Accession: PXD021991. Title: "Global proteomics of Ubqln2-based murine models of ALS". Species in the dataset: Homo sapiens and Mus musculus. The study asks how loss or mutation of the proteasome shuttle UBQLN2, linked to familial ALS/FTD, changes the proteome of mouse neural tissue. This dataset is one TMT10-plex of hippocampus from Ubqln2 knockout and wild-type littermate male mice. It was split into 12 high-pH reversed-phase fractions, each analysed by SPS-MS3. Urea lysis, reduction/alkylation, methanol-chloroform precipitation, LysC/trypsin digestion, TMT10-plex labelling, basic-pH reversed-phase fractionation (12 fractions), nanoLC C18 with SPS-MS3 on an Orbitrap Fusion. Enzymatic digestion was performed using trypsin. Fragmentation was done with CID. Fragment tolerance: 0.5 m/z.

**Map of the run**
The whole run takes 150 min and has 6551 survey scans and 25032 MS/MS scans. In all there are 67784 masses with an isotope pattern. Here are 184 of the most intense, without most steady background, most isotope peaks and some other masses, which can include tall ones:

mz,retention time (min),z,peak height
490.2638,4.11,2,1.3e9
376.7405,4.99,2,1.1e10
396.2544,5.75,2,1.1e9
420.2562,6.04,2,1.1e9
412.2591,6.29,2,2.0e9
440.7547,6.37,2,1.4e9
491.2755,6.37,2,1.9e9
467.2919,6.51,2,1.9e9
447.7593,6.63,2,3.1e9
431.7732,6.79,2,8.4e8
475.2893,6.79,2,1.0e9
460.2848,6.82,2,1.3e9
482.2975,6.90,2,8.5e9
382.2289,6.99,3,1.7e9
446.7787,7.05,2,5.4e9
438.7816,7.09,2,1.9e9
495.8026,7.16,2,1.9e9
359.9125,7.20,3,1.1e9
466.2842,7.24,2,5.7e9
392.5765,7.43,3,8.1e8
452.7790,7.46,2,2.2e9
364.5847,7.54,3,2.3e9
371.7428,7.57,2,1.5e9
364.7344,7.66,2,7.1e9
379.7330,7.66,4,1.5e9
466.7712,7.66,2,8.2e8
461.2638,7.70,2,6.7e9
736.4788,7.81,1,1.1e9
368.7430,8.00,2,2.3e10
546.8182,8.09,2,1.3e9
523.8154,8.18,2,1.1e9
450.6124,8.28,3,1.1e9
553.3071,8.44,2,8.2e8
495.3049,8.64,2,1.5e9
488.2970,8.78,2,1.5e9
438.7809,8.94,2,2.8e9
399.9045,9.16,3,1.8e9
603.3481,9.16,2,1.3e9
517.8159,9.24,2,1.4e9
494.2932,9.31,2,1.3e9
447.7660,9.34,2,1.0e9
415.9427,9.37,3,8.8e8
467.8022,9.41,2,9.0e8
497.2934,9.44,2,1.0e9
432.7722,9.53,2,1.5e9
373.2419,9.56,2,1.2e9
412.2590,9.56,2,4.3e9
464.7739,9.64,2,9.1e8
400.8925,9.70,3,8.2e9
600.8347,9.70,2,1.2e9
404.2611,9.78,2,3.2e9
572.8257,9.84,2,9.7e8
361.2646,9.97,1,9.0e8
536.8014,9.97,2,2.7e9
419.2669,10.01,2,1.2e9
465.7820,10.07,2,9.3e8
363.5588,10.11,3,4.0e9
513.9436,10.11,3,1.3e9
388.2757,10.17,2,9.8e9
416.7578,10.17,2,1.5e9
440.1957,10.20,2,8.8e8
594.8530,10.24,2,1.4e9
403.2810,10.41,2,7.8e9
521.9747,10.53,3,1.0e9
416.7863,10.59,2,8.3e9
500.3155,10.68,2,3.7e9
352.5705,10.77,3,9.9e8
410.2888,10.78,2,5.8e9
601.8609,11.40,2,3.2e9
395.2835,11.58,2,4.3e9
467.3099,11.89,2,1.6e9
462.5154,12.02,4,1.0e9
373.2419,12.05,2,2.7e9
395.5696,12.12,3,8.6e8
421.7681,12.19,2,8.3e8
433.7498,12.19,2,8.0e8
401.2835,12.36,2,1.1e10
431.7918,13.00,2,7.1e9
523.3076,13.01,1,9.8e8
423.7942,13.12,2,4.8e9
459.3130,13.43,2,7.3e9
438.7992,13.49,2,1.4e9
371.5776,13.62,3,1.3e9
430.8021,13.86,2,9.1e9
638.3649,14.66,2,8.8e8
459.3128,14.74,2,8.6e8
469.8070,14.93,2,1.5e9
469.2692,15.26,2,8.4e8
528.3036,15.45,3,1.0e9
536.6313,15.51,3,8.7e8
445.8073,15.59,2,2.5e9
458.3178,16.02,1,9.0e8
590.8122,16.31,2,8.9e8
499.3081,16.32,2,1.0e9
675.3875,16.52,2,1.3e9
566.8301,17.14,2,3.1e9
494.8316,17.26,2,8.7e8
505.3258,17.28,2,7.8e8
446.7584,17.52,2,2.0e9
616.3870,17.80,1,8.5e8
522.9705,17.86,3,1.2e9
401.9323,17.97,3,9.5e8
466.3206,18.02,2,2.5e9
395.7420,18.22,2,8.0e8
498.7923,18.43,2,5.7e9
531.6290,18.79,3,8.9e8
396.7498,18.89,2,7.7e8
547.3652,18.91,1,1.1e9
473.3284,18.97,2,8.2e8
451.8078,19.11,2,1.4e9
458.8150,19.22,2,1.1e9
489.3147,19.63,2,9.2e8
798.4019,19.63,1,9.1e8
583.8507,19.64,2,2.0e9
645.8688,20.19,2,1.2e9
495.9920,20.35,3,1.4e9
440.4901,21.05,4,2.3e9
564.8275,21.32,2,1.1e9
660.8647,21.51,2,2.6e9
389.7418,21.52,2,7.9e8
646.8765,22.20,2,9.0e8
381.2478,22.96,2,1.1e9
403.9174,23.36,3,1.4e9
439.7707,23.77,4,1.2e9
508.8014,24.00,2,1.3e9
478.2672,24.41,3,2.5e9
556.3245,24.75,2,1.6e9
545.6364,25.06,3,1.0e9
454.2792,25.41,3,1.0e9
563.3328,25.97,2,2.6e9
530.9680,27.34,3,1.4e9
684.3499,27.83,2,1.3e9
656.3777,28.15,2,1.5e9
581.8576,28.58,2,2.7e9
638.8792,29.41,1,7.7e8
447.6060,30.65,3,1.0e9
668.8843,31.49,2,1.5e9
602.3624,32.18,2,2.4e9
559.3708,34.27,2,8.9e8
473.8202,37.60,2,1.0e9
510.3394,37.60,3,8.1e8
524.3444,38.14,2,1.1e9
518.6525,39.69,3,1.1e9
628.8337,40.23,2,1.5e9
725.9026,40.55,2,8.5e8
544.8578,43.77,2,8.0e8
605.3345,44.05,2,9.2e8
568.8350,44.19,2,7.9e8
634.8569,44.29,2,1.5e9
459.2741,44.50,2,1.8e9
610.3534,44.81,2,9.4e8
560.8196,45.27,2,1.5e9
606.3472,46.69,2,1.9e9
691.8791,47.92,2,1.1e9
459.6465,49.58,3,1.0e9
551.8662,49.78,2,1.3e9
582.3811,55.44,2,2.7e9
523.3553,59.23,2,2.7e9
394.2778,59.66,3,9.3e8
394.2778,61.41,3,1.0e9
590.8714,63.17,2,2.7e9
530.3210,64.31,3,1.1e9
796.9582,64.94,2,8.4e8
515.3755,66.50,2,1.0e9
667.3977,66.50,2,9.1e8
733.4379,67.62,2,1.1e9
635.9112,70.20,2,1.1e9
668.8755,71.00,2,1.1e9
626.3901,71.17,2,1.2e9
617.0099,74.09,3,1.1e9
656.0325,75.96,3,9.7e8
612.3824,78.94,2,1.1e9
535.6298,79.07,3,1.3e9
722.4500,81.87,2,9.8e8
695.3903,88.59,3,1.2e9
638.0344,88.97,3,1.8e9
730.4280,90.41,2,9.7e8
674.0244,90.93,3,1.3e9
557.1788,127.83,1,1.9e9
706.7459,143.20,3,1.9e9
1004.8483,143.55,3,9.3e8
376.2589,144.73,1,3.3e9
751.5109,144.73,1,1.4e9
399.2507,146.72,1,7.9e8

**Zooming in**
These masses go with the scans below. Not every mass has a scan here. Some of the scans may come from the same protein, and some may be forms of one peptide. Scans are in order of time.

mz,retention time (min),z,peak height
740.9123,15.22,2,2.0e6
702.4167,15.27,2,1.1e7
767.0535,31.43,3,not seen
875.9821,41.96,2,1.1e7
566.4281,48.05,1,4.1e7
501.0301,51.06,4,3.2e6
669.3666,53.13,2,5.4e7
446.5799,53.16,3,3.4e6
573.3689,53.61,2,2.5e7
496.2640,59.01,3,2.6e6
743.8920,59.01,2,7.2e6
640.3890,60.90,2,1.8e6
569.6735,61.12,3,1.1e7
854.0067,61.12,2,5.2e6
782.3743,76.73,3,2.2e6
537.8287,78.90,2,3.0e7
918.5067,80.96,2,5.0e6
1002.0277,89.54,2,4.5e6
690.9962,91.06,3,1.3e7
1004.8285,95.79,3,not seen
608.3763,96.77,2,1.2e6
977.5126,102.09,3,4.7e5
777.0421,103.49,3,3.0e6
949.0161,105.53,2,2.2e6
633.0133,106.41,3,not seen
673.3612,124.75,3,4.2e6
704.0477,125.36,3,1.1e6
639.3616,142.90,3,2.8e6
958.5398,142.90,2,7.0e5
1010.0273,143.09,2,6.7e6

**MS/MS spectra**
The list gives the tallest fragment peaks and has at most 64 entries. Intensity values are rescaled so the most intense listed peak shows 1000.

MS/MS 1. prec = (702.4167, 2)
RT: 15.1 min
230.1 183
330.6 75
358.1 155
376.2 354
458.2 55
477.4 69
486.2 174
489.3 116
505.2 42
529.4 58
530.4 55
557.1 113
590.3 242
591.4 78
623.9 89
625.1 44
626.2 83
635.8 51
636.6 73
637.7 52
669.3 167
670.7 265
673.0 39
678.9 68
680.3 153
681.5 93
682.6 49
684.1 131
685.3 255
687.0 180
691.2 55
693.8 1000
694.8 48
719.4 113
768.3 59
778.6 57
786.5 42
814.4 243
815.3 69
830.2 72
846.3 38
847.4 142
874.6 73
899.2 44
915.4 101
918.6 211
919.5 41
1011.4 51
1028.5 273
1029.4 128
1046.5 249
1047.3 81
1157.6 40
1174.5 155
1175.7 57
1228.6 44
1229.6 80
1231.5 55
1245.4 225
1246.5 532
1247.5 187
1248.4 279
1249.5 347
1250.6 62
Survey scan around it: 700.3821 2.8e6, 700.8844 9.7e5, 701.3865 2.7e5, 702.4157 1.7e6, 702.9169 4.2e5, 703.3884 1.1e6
Annotation: [(376.2, "y1 +K(+229.16)"), (489.3, "y2 +L"), (590.3, "y3 +T"), (719.4, "y4 +E"), (847.4, "y5 +Q"), (918.6, "y6 +A"), (1046.5, "y7 +Q"), (358.1, "b1 +(+229.16)-Q"), (486.2, "b2 +Q"), (557.1, "b3 +A"), (685.3, "b4 +Q"), (814.4, "b5 +E"), (915.4, "b6 +T"), (1028.5, "b7 +L"), (1011.4, "b7-17"), (458.2, "a2"), (529.4, "a3"), (591.4, "y3 isotope"), (815.3, "b5 isotope"), (919.5, "y6 isotope"), (1029.4, "b7 isotope"), (1047.3, "y7 isotope")]
Peptide candidates: {"(+229.16)-QQAQETLK(+229.16)": "99%"}

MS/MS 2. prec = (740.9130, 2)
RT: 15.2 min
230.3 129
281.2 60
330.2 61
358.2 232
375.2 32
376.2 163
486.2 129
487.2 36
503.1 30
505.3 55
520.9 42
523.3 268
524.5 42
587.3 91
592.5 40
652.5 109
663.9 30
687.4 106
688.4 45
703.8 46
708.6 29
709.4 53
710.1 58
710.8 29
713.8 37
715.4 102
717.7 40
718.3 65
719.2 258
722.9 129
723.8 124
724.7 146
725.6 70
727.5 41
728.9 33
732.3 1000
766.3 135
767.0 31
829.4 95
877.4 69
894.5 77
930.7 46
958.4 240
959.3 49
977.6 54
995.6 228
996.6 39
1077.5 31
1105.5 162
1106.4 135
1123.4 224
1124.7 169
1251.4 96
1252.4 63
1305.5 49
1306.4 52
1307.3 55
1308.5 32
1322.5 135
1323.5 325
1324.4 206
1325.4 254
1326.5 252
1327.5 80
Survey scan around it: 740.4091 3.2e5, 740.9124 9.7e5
Annotation: [(376.2, "y1 +K(+229.16)"), (523.3, "y2 +F"), (652.5, "y3 +E"), (766.3, "y4 +N"), (894.5, "y5 +Q"), (995.6, "y6 +T"), (1123.4, "y7 +Q"), (358.2, "b1 +(+229.16)-Q"), (486.2, "b2 +Q"), (587.3, "b3 +T"), (715.4, "b4 +Q"), (829.4, "b5 +N"), (958.4, "b6 +E"), (1105.5, "b7 +F"), (505.3, "y2-18"), (877.4, "y5-17"), (977.6, "y6-18"), (330.2, "a1"), (687.4, "a4"), (1077.5, "a7"), (732.3, "prec-18^2+"), (487.2, "b2 isotope"), (524.5, "y2 isotope"), (959.3, "b6 isotope"), (996.6, "y6 isotope"), (1106.4, "b7 isotope")]
Peptide candidates: {"(+229.16)-QQTQNEFK(+229.16)": "99%"}

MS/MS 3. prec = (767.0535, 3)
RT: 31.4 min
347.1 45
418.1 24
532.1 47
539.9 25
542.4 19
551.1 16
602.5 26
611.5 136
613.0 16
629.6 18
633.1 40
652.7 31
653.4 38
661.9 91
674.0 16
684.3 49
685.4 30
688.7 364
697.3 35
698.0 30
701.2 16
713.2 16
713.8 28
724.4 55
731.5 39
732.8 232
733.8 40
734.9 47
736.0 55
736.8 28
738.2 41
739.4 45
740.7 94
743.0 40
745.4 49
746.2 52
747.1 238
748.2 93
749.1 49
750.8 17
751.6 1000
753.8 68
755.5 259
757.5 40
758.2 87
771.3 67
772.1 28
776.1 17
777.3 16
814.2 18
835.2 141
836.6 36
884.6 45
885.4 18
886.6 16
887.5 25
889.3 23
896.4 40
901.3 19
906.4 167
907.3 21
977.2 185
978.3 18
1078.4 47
Annotation: [(347.1, "y3 +GDR"), (418.1, "y4 +A"), (532.1, "y5 +N"), (748.2, "y7 +DT"), (835.2, "y8 +S"), (906.4, "y9 +A"), (1078.4, "y11 +TA"), (684.3, "b5"), (771.3, "b6 +S"), (611.5, "b11^2+"), (661.9, "b12^2+ +T"), (697.3, "b13^2+ +A"), (732.8, "b14^2+ +A"), (977.2, "b19^2+"), (889.3, "y9-17"), (688.7, "b13-18^2+"), (749.1, "y7 isotope"), (907.3, "y9 isotope")]
Peptide candidates: {"(+229.16)-IQAAASPPANATAASDTNAGDR": "99%"}

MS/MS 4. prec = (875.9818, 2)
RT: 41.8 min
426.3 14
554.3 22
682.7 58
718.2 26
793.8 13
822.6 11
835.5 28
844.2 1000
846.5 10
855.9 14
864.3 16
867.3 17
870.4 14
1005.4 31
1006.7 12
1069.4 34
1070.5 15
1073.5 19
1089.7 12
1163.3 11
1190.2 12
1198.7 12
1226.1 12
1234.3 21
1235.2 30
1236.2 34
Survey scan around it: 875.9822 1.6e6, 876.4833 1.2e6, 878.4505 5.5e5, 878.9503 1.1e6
Annotation: [(1069.4, "y8"), (554.3, "b3 +(+229.16)-PVQ"), (1070.5, "y8 isotope")]
Peptide candidates: {"(+229.16)-PVQQPSAFGSM(+15.99)K(+229.16)": "55%", "other": "45%"}

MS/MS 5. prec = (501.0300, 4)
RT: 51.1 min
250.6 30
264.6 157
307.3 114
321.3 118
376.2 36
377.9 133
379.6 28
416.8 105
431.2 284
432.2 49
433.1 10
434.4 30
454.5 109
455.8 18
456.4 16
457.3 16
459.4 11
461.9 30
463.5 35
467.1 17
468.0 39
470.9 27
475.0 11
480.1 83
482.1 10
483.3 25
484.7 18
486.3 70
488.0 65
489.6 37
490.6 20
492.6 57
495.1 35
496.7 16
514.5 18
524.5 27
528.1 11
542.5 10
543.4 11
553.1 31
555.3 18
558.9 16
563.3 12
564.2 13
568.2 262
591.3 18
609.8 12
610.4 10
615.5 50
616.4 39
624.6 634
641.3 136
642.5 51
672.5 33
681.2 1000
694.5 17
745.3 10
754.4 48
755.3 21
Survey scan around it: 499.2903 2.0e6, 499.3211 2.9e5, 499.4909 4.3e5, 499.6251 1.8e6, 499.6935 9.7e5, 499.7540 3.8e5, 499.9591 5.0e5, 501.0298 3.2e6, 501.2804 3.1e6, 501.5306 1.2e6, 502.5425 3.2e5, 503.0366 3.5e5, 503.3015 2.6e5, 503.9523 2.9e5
Annotation: [(568.2, "y9^2+"), (624.6, "y10^2+ +L"), (416.8, "y10^3+"), (681.2, "y11^2+ +I"), (454.5, "y11^3+"), (431.2, "b2 +(+229.16)-SN"), (264.6, "b3^2+ +P"), (641.3, "b4 +L"), (321.3, "b4^2+"), (754.4, "b5 +I"), (377.9, "b5^2+"), (432.2, "b2 isotope"), (642.5, "b4 isotope"), (755.3, "b5 isotope")]
Peptide candidates: {"(+229.16)-SNPLILC(+57.02)NQIHHGLR": "99%"}

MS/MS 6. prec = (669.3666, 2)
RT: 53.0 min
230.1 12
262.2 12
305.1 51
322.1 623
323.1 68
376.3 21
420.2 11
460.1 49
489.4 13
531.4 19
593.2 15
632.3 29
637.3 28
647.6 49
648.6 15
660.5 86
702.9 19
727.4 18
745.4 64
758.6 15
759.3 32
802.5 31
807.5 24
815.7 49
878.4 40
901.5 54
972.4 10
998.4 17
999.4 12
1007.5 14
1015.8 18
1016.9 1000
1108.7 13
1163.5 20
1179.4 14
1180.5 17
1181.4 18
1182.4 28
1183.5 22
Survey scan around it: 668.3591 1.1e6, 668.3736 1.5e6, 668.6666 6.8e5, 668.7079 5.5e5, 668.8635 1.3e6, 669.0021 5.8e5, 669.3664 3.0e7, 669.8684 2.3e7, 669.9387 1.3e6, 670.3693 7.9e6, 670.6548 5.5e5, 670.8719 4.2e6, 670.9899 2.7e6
Annotation: [(322.1, "y2 +FR"), (807.5, "y7"), (878.4, "y8 +A"), (460.1, "b2 +(+229.16)-TE"), (632.3, "b4 +AT"), (745.4, "b5 +I"), (802.5, "b6 +G"), (901.5, "b7 +V"), (1016.9, "b8 +D"), (1163.5, "b9 +F"), (305.1, "y2-17"), (660.5, "prec-18^2+")]
Peptide candidates: {"(+229.16)-TEATIGVDFR": "99%"}

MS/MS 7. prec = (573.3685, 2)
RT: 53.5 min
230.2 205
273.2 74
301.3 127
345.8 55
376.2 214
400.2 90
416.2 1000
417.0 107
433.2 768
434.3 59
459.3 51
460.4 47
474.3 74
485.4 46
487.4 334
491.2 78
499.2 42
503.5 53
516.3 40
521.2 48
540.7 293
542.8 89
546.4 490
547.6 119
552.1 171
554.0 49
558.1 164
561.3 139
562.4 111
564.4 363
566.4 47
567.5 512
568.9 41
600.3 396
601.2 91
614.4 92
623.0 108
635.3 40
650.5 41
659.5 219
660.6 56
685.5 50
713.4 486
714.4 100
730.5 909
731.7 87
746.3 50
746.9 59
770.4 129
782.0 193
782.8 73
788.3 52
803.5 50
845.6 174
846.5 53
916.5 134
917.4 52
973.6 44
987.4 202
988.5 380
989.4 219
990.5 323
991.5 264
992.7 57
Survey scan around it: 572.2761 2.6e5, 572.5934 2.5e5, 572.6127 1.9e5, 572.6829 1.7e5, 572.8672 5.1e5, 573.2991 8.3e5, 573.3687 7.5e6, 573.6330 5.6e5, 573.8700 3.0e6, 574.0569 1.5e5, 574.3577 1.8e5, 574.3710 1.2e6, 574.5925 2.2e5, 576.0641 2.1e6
Annotation: [(376.2, "y1 +K(+229.16)"), (433.2, "y2 +G"), (546.4, "y3 +L"), (659.5, "y4 +L"), (730.5, "y5 +A"), (845.6, "y6 +D"), (416.2, "b2 +(+229.16)-AD"), (487.4, "b3 +A"), (600.3, "b4 +L"), (713.4, "b5 +L"), (770.4, "b6 +G"), (273.2, "a1"), (459.3, "a3"), (685.5, "a5"), (564.4, "prec-18^2+"), (417.0, "b2 isotope"), (434.3, "y2 isotope"), (601.2, "b4 isotope"), (660.6, "y4 isotope"), (714.4, "b5 isotope"), (731.7, "y5 isotope"), (846.5, "y6 isotope")]
Peptide candidates: {"(+229.16)-ADALLGK(+229.16)": "99%"}

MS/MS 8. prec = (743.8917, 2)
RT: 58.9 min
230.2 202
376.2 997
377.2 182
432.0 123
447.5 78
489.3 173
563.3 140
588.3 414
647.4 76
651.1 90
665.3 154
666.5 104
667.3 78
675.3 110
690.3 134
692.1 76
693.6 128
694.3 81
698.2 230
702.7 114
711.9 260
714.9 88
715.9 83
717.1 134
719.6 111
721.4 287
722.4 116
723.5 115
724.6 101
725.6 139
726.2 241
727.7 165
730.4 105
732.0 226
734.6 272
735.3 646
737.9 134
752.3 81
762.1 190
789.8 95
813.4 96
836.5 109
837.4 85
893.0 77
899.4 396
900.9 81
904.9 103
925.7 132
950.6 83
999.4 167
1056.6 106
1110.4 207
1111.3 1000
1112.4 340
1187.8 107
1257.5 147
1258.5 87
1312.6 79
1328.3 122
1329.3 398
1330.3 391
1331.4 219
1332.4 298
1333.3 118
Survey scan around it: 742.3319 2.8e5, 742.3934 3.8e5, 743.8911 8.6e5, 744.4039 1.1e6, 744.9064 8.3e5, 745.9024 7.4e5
Annotation: [(376.2, "y1 +K(+229.16)"), (588.3, "y3 +PD"), (735.3, "y4 +F"), (836.5, "y5 +T"), (447.5, "y6^2+ +G"), (950.6, "y7 +G"), (1110.4, "y8 +C(+57.02)"), (377.2, "b1 +(+229.16)-F"), (651.1, "b4 +C(+57.02)GG"), (752.3, "b5 +T"), (899.4, "b6 +F"), (1111.3, "b8 +PD"), (1112.4, "b8 isotope")]
Peptide candidates: {"(+229.16)-FC(+57.02)GGTFPDK(+229.16)": "99%"}

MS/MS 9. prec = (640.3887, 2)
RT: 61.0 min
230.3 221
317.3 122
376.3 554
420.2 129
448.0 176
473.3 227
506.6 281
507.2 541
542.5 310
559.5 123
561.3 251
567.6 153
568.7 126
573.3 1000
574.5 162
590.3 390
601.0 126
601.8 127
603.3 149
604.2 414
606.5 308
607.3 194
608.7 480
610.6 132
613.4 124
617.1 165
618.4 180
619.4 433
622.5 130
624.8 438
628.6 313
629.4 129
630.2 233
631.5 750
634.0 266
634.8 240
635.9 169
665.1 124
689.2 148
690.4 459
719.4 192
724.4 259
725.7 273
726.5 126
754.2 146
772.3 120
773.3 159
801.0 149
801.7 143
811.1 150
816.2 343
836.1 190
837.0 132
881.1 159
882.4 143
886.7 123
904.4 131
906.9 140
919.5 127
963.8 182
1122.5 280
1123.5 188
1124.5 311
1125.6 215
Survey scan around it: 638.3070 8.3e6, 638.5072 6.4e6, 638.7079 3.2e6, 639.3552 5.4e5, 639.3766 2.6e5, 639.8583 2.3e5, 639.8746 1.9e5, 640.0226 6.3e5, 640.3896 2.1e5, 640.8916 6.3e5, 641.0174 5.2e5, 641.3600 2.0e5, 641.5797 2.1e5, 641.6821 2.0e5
Annotation: [(376.3, "y1 +K(+229.16)"), (590.3, "y3 +TI"), (719.4, "y4 +E"), (317.3, "b1 +(+229.16)-S"), (561.3, "b3 +ML"), (690.4, "b4 +E"), (904.4, "b6 +TI"), (420.2, "a2"), (631.5, "prec-18^2+")]
Peptide candidates: {"(+229.16)-SMLETIK(+229.16)": "90%"}

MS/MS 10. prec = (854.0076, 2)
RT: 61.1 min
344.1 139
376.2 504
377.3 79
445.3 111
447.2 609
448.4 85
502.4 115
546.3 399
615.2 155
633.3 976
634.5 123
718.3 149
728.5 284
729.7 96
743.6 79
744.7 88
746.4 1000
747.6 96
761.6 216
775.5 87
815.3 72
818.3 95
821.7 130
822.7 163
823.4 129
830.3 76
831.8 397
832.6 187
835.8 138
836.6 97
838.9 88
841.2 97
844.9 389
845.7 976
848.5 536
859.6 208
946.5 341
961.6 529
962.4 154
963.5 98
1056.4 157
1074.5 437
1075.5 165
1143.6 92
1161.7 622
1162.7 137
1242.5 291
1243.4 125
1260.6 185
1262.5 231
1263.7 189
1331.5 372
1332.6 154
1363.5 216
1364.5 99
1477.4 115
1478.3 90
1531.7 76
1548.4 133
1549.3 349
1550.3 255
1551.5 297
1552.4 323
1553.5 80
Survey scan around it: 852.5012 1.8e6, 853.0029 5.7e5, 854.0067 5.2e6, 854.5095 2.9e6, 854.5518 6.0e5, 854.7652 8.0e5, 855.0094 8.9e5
Annotation: [(376.2, "y1 +K(+229.16)"), (447.2, "y2 +A"), (761.6, "y5 +QSV"), (848.5, "y6 +S"), (961.6, "y7 +L"), (1161.7, "y9 +SL"), (344.1, "b1 +(+229.16)-N"), (445.3, "b2 +T"), (746.4, "b5 +TSL"), (859.6, "b6 +L"), (946.5, "b7 +S"), (1260.6, "b10 +QSV"), (1331.5, "b11 +A"), (743.6, "y5-18"), (830.3, "y6-18"), (615.2, "b4-18"), (728.5, "b5-18"), (1242.5, "b10-18"), (718.3, "a5"), (546.3, "y3 or b3"), (633.3, "y4 or b4"), (1074.5, "y8 or b8"), (1143.6, "b9-18 or y9-18"), (844.9, "prec-18^2+"), (377.3, "y1 isotope"), (448.4, "y2 isotope"), (962.4, "y7 isotope"), (1162.7, "y9 isotope"), (1243.4, "b10-18 isotope"), (1332.6, "b11 isotope")]
Peptide candidates: {"(+229.16)-NTTSLLSQSVAK(+229.16)": "99%"}

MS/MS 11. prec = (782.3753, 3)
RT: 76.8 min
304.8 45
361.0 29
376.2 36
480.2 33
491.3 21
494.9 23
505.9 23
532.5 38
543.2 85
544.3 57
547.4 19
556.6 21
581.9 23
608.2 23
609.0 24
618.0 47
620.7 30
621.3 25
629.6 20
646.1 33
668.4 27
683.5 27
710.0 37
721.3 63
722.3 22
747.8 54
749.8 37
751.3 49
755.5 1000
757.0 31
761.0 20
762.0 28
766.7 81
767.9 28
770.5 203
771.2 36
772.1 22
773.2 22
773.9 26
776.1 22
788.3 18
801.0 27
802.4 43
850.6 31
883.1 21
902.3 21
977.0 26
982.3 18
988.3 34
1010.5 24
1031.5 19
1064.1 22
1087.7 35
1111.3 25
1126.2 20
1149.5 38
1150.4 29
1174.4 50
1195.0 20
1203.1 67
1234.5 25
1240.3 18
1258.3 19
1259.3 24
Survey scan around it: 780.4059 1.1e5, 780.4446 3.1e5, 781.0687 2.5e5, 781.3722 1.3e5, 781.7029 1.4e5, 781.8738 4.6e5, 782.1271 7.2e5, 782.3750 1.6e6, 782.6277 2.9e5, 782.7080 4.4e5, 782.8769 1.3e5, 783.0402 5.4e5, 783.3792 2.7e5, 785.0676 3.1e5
Annotation: [(376.2, "y1 +K(+229.16)"), (491.3, "y2 +D"), (721.3, "y4 +DD"), (850.6, "y5 +E"), (1010.5, "y6 +C(+57.02)"), (1111.3, "y7 +T"), (543.2, "b3 +(+229.16)-AEI"), (1087.7, "b8"), (1234.5, "b9 +M(+15.99)"), (668.4, "b10^2+ +T"), (770.5, "b5-17 or y11-18^2+"), (722.3, "y4 isotope")]
Peptide candidates: {"(+229.16)-AEIPFSNVM(+15.99)TC(+57.02)EDDDK(+229.16)": "99%"}

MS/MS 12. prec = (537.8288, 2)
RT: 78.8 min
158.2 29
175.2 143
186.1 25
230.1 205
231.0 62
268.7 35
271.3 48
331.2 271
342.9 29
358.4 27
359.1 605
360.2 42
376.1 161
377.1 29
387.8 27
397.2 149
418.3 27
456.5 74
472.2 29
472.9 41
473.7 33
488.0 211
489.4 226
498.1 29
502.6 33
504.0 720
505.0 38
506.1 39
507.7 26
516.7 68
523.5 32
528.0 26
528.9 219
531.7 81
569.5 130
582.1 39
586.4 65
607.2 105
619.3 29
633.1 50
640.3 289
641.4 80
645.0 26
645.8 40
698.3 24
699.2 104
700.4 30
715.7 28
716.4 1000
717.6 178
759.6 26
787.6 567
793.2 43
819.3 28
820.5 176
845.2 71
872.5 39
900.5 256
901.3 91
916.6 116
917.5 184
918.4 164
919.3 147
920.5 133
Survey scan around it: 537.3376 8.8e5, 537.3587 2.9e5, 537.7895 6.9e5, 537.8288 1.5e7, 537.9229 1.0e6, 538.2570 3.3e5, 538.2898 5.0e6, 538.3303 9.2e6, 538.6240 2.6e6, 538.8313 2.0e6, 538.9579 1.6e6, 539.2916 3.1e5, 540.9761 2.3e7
Annotation: [(175.2, "y1 +R"), (619.3, "y5"), (716.4, "y6 +P"), (359.1, "b1 +(+229.16)-E"), (569.5, "b3 +PL"), (640.3, "b4 +A"), (787.6, "b5 +F"), (900.5, "b6 +L"), (418.3, "y3-17"), (331.2, "a1"), (872.5, "a6"), (528.9, "prec-18^2+"), (360.2, "b1 isotope"), (641.4, "b4 isotope"), (717.6, "y6 isotope"), (901.3, "b6 isotope")]
Peptide candidates: {"(+229.16)-EPLAFLR": "99%"}

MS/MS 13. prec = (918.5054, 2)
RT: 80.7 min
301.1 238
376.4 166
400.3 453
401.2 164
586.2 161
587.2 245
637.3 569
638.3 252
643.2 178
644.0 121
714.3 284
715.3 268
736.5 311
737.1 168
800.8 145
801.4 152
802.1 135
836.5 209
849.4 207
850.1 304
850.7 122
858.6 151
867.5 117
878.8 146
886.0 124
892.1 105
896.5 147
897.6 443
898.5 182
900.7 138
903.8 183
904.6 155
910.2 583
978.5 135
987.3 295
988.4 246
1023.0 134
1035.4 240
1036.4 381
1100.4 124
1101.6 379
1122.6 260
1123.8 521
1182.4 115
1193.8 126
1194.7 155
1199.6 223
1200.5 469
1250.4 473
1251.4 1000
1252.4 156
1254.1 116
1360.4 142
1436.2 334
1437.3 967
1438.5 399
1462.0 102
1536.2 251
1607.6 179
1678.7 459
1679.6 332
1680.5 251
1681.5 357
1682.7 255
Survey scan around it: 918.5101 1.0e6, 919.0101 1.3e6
Annotation: [(376.4, "y1 +K(+229.16)"), (637.3, "y3 +C(+57.02)T"), (736.5, "y4 +V"), (849.4, "y5 +L"), (978.5, "y6 +E"), (1035.4, "y7 +G"), (1122.6, "y8 +S"), (1193.8, "y9 +A"), (1250.4, "y10 +G"), (301.1, "b1 +(+229.16)-A"), (400.3, "b2 +V"), (586.2, "b3 +W"), (643.2, "b4 +G"), (714.3, "b5 +A"), (801.4, "b6 +S"), (858.6, "b7 +G"), (987.3, "b8 +E"), (1100.4, "b9 +L"), (1199.6, "b10 +V"), (401.2, "b2 isotope"), (638.3, "y3 isotope")]
Peptide candidates: {"(+229.16)-AVWGASGELVC(+57.02)TK(+229.16)": "99%"}

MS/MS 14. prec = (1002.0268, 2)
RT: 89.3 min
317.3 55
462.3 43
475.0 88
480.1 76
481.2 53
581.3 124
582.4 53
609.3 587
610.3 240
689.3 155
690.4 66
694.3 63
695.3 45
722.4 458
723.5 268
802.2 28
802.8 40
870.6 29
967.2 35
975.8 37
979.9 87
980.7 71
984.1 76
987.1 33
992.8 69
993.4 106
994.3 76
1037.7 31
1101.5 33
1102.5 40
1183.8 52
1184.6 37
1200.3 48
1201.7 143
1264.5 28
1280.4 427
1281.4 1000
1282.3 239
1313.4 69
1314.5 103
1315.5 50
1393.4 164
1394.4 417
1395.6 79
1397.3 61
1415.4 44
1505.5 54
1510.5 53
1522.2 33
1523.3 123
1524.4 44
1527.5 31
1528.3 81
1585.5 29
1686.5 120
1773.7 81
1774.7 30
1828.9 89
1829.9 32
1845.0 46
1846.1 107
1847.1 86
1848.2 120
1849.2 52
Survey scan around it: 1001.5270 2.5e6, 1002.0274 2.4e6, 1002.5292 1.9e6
Annotation: -
Peptide candidates: unassigned

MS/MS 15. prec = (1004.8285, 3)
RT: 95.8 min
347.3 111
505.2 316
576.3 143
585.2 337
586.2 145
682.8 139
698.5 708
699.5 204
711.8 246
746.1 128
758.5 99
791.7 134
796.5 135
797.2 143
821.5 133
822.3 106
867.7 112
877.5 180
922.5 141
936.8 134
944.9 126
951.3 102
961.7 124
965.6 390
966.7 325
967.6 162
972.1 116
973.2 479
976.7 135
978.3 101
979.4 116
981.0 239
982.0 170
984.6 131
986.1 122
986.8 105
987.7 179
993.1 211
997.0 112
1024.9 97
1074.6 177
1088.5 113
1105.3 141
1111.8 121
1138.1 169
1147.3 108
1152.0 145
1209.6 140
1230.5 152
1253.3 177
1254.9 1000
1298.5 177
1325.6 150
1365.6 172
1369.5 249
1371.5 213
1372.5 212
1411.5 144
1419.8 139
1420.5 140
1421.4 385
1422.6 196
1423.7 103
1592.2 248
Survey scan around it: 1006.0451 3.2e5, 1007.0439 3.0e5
Annotation: [(347.3, "y3 +ATR"), (505.2, "y5 +SA"), (576.3, "y6 +A"), (682.8, "y13^2+"), (1421.4, "y14 +G"), (711.8, "y14^2+"), (821.5, "y16^2+ +GY"), (1024.9, "y20^2+"), (585.2, "b4"), (698.5, "b5 +L"), (965.6, "b8 +PAV"), (1371.5, "b12"), (796.5, "b14^2+ +GY"), (1111.8, "b20^2+"), (1254.9, "b23^2+ +SQA"), (1298.5, "b24^2+ +S"), (1369.5, "b26^2+ +AA"), (1419.8, "b27^2+ +T"), (922.5, "y9 or y18-18^2+"), (586.2, "b4 isotope"), (699.5, "b5 isotope"), (1372.5, "b12 isotope"), (1422.6, "y14 isotope")]
Peptide candidates: {"(+229.16)-NAAVLPAVGEGYGYGPESEMSQASAATR": "90%"}

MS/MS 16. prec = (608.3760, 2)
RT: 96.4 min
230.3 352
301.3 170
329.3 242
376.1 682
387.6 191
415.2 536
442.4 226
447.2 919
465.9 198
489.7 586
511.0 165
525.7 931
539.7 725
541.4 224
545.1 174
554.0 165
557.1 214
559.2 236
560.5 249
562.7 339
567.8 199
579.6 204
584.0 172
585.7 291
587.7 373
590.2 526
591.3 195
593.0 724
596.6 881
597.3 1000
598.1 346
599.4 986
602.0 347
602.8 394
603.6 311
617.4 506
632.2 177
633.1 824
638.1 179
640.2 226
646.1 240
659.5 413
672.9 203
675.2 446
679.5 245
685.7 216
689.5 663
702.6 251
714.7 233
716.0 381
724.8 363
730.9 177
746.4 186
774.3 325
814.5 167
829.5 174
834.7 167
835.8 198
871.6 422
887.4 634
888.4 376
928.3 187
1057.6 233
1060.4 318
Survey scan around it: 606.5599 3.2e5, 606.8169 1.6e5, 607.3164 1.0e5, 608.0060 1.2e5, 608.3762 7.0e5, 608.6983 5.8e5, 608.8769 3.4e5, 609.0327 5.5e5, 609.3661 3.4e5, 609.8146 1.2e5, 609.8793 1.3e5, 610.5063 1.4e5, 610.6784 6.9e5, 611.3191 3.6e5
Annotation: [(774.3, "y7"), (887.4, "y8 +L"), (329.3, "b1 +(+229.16)-V"), (442.4, "b2 +L"), (659.5, "b4 +C(+57.02)G"), (871.6, "b6 +VL"), (301.3, "a1"), (599.4, "prec-18^2+"), (888.4, "y8 isotope")]
Peptide candidates: {"(+229.16)-VLC(+57.02)GVLGLR": "80%", "(+229.16)-VLC(+57.02)GVIGLR": "15%"}
These differ only by I and L, which have the same mass.

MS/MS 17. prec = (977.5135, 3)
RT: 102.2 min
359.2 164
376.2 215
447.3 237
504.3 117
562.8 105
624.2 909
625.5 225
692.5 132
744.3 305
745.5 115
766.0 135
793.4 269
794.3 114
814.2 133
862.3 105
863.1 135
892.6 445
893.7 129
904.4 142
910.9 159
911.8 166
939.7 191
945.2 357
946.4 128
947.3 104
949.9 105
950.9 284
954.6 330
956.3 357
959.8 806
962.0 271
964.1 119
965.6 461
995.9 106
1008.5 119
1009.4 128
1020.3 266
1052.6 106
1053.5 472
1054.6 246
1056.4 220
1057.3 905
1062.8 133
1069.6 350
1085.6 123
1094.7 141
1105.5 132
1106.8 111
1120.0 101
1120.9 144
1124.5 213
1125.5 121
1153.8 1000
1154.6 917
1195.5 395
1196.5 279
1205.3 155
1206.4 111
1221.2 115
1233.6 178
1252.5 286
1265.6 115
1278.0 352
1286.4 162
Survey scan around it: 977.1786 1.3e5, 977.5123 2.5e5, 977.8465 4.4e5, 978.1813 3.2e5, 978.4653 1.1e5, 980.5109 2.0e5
Annotation: [(376.2, "y1 +K(+229.16)"), (447.3, "y2 +A"), (504.3, "y3 +G"), (692.5, "y5 +ST"), (793.4, "y6 +T"), (892.6, "y7 +V"), (904.4, "y16^2+"), (939.7, "y17^2+ +A"), (744.3, "b5"), (1053.5, "b8 +PLV"), (1124.5, "b9 +A"), (1195.5, "b10 +A"), (1252.5, "b11 +G"), (1069.6, "b19^2+"), (1120.0, "b20^2+ +T"), (1278.0, "b24^2+"), (359.2, "y1-17"), (1205.3, "b22-18^2+"), (1233.6, "b23-18^2+"), (954.6, "b7 or b17-18^2+"), (745.5, "b5 isotope"), (794.3, "y6 isotope"), (893.7, "y7 isotope"), (1054.6, "b8 isotope"), (1125.5, "b9 isotope"), (1196.5, "b10 isotope")]
Peptide candidates: {"(+229.16)-DITNAPLVAAGPC(+57.02)DDEGIVTSTGAK(+229.16)": "99%"}

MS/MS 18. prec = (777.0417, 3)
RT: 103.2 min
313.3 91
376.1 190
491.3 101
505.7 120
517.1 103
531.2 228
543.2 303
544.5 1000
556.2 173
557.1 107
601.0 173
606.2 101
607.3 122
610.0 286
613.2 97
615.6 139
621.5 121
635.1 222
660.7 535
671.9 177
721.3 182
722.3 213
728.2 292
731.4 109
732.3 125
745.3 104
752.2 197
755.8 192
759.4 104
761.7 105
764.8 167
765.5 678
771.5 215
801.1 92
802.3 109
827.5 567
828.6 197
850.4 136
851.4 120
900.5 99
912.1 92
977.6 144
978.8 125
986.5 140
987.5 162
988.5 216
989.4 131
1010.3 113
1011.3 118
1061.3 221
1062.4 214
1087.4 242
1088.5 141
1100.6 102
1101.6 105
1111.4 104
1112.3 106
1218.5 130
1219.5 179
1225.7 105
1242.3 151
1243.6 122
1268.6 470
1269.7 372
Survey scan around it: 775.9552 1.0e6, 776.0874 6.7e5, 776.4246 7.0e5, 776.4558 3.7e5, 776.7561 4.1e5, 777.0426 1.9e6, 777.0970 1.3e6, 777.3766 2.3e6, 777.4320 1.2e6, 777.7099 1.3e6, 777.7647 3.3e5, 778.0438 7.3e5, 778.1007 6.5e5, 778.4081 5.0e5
Compared with scan 11, the neutral mass is about 16.00 Da lighter. Recurring here: that scan's b3, b8, y1, y2, y4, y5, y6 and y7. Moved by the same mass, divided by the ion's charge: scan 11's b9 to 1218.5, b10^2+ to 660.7.
Annotation: [(376.1, "y1 +K(+229.16)"), (491.3, "y2 +D"), (606.2, "y3 +D"), (721.3, "y4 +D"), (850.4, "y5 +E"), (1010.3, "y6 +C(+57.02)"), (505.7, "y6^2+"), (1111.4, "y7 +T"), (556.2, "y7^2+"), (1242.3, "y8 +M"), (621.5, "y8^2+"), (728.2, "y10^2+ +NV"), (543.2, "b3 +(+229.16)-AEI"), (988.5, "b7"), (1087.4, "b8 +V"), (544.5, "b8^2+"), (1218.5, "b9 +M"), (610.0, "b9^2+"), (660.7, "b10^2+ +T"), (977.6, "b15^2+"), (731.4, "b11-18^2+"), (989.4, "b7 isotope"), (1088.5, "b8 isotope")]
Peptide candidates: {"(+229.16)-AEIPFSNVMTC(+57.02)EDDDK(+229.16)": "99%"}

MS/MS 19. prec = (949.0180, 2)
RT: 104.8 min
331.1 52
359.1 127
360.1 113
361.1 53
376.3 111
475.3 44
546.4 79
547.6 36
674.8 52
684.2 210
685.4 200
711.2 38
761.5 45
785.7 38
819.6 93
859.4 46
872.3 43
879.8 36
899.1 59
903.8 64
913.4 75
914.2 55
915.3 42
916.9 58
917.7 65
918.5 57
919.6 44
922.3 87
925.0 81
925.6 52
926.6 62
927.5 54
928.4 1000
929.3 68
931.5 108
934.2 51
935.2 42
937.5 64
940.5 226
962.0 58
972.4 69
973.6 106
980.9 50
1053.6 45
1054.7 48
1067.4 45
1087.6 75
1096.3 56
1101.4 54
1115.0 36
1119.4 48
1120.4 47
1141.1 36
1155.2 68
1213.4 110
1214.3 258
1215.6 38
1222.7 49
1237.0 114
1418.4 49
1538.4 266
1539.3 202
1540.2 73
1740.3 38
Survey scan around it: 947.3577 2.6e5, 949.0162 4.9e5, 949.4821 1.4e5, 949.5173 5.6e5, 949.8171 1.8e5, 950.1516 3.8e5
Annotation: [(360.1, "y3 +GQR"), (972.4, "y9"), (1213.4, "y12 +LGA"), (359.1, "b1 +(+229.16)-E"), (684.2, "b4 +PLD"), (331.1, "a1")]
Peptide candidates: {"(+229.16)-EPLDLGAPISSLDGQR": "90%"}

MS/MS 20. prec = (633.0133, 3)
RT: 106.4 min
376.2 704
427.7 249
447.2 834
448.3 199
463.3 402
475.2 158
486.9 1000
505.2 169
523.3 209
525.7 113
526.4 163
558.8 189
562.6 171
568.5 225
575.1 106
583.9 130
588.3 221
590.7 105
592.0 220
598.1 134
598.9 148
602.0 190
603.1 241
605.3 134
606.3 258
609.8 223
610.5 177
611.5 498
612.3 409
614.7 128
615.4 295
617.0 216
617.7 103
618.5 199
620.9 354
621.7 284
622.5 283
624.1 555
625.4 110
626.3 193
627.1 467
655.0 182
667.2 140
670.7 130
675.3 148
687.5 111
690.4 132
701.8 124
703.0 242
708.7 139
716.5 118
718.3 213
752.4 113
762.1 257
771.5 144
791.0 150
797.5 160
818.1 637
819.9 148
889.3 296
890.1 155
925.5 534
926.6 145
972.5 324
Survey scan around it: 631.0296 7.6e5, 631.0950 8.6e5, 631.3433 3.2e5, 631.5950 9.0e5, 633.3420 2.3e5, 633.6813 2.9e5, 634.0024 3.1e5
Annotation: [(475.2, "y4"), (588.3, "y5 +L"), (675.3, "y6 +S"), (972.5, "y9 +PIS"), (486.9, "y9^2+"), (797.5, "b5"), (925.5, "b7 +GA"), (568.5, "b9^2+ +PI"), (627.1, "prec-18^3+"), (926.6, "b7 isotope")]
Peptide candidates: {"(+229.16)-EPLDLGAPISSLDGQR": "90%"}

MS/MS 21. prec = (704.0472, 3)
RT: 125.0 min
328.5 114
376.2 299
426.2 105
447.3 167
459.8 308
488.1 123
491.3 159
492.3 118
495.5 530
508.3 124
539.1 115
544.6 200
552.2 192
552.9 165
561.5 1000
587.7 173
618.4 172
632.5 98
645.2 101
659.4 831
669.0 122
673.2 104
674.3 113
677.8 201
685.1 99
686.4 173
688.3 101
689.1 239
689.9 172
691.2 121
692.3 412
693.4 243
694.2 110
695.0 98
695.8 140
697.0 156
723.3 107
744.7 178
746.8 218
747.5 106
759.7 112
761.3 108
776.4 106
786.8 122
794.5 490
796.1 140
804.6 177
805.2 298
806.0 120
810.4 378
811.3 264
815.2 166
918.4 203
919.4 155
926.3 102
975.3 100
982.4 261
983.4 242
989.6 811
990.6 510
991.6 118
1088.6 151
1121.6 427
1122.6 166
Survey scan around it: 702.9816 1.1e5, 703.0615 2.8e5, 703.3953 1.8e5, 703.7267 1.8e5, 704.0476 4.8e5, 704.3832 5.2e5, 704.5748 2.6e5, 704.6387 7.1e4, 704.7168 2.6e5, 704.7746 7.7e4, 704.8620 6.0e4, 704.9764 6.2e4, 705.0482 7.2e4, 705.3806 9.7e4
Annotation: [(376.2, "y1 +K(+229.16)"), (491.3, "y2 +D"), (794.5, "y5 +SDT"), (1121.6, "y8 +PMV"), (561.5, "y8^2+"), (918.4, "b7"), (459.8, "b7^2+"), (989.6, "b8 +A"), (495.5, "b8^2+"), (810.4, "b14^2+"), (776.4, "y5-18"), (990.6, "b8 isotope"), (1122.6, "y8 isotope")]
Peptide candidates: {"(+229.16)-GNSIFGLAPMVSDTDK(+229.16)": "99%"}

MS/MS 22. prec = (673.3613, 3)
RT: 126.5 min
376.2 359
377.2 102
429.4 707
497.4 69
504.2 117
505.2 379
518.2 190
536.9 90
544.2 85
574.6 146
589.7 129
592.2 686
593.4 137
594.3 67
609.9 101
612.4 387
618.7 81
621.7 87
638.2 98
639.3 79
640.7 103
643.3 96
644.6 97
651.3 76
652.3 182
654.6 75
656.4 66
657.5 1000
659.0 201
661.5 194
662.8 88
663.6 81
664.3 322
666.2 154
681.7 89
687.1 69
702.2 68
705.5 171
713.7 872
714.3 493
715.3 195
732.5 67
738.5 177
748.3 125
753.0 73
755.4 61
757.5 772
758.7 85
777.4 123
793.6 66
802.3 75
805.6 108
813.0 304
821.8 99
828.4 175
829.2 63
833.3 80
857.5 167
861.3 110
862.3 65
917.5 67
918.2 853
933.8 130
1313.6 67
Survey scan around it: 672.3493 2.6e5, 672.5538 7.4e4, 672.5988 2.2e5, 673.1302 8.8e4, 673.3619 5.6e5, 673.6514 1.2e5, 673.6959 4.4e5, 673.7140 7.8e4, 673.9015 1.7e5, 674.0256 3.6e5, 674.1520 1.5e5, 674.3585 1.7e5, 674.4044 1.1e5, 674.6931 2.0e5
Annotation: [(376.2, "y1 +K(+229.16)"), (505.2, "y2 +E"), (592.2, "y3 +S"), (705.5, "y4 +I"), (833.3, "y6 +GA"), (497.4, "y7^2+ +C(+57.02)"), (777.4, "b5"), (1313.6, "b10"), (657.5, "b10^2+"), (713.7, "b11^2+ +I"), (757.5, "b12^2+ +S"), (821.8, "b13^2+ +E"), (828.4, "y13-18^2+"), (504.2, "b7-18^2+"), (748.3, "b12-18^2+"), (813.0, "b13-18^2+"), (621.7, "b9^2+ or y9^2+"), (377.2, "y1 isotope")]
Peptide candidates: {"(+229.16)-DLTFATFC(+57.02)GAISEK(+229.16)": "99%"}

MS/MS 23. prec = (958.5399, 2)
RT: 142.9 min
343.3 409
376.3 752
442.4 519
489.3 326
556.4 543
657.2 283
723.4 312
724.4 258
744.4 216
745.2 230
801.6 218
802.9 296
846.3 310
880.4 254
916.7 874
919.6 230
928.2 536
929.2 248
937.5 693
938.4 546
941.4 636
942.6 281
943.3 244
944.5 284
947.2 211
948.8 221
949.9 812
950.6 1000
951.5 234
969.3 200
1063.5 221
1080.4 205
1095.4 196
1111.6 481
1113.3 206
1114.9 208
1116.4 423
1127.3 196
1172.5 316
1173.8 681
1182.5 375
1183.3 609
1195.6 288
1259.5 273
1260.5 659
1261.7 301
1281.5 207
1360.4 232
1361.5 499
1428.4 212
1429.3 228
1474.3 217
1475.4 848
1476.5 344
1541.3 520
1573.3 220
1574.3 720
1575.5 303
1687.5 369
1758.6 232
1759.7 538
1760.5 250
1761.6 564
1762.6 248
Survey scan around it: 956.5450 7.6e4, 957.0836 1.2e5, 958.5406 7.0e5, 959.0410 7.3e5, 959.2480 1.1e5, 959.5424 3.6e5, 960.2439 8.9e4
Annotation: [(376.3, "y1 +K(+229.16)"), (489.3, "y2 +L"), (723.4, "y4 +SF"), (1172.5, "y8"), (1259.5, "y9 +S"), (343.3, "b1 +(+229.16)-L"), (442.4, "b2 +V"), (556.4, "b3 +N"), (657.2, "b4 +T"), (744.4, "b5 +S"), (801.6, "b6 +G"), (949.9, "prec-18^2+")]
Peptide candidates: {"(+229.16)-LVNTSGFNMSFLK(+229.16)": "99%"}

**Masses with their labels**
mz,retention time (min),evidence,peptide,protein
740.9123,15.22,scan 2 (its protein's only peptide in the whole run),(+229.16)-QQTQNEFK(+229.16),Secisbp2 (rests on one peptide)
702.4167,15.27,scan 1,(+229.16)-QQAQETLK(+229.16),Alpl
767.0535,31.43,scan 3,(+229.16)-IQAAASPPANATAASDTNAGDR,Gsk3b
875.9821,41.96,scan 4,(+229.16)-PVQQPSAFGSM(+15.99)K(+229.16) (uncertain),"Gsk3b, if the peptide is right"
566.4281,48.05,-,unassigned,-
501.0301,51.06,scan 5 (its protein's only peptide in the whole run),(+229.16)-SNPLILC(+57.02)NQIHHGLR,Fbxo10 (rests on one peptide)
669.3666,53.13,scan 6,(+229.16)-TEATIGVDFR,Rab33a (or a close relative)
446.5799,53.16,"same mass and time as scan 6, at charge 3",(+229.16)-TEATIGVDFR,Rab33a (or a close relative)
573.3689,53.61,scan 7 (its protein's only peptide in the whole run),(+229.16)-ADALLGK(+229.16),Wwp1 (rests on one peptide)
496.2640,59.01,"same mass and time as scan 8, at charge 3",(+229.16)-FC(+57.02)GGTFPDK(+229.16),Rab33a
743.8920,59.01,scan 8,(+229.16)-FC(+57.02)GGTFPDK(+229.16),Rab33a
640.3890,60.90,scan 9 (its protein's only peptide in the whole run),(+229.16)-SMLETIK(+229.16),Grid2 (rests on one peptide)
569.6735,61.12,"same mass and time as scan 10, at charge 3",(+229.16)-NTTSLLSQSVAK(+229.16),Uqcrc2
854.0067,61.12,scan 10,(+229.16)-NTTSLLSQSVAK(+229.16),Uqcrc2
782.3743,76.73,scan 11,(+229.16)-AEIPFSNVM(+15.99)TC(+57.02)EDDDK(+229.16),Adcy1
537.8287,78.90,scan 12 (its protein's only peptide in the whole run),(+229.16)-EPLAFLR,Synpr (or a close relative) (rests on one peptide)
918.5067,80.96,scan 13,(+229.16)-AVWGASGELVC(+57.02)TK(+229.16),Aacs
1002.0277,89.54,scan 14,unassigned,-
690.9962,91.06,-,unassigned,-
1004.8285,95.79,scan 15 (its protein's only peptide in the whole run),(+229.16)-NAAVLPAVGEGYGYGPESEMSQASAATR,Rbm4b (rests on one peptide)
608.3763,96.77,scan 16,(+229.16)-VLC(+57.02)GVLGLR (I or L uncertain),Adcy1 (or a close relative)
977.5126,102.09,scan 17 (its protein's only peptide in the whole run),(+229.16)-DITNAPLVAAGPC(+57.02)DDEGIVTSTGAK(+229.16),Bod1l (rests on one peptide)
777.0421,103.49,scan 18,(+229.16)-AEIPFSNVMTC(+57.02)EDDDK(+229.16),Adcy1
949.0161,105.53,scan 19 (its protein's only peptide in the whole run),(+229.16)-EPLDLGAPISSLDGQR,Rgs12 (rests on one peptide)
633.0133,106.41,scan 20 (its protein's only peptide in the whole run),(+229.16)-EPLDLGAPISSLDGQR,Rgs12 (rests on one peptide)
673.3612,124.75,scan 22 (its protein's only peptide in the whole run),(+229.16)-DLTFATFC(+57.02)GAISEK(+229.16),Kndc1 (rests on one peptide)
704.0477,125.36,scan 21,(+229.16)-GNSIFGLAPMVSDTDK(+229.16),Alpl
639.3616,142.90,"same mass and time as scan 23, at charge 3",(+229.16)-LVNTSGFNMSFLK(+229.16),Cacna1e
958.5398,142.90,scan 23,(+229.16)-LVNTSGFNMSFLK(+229.16),Cacna1e
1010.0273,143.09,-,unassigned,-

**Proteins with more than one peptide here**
- Scans 1 and 21: 2 peptides of Alkaline phosphatase, tissue-nonspecific isozyme (Alpl, P09242). These scans cover residues 31-38 and 392-407 of its 524 residues.
- Scans 6 and 8: 2 peptides of Ras-related protein Rab-33A (Rab33a, P97950). These scans cover residues 56-74 of its 237 residues. 1 of the peptides could also come from a close relative.
- Scans 11, 16 and 18: 2 peptides of Adenylate cyclase type 1 (Adcy1, O88444). These scans cover residues 403-411 and 519-534 of its 1118 residues. 1 of the peptides could also come from a close relative.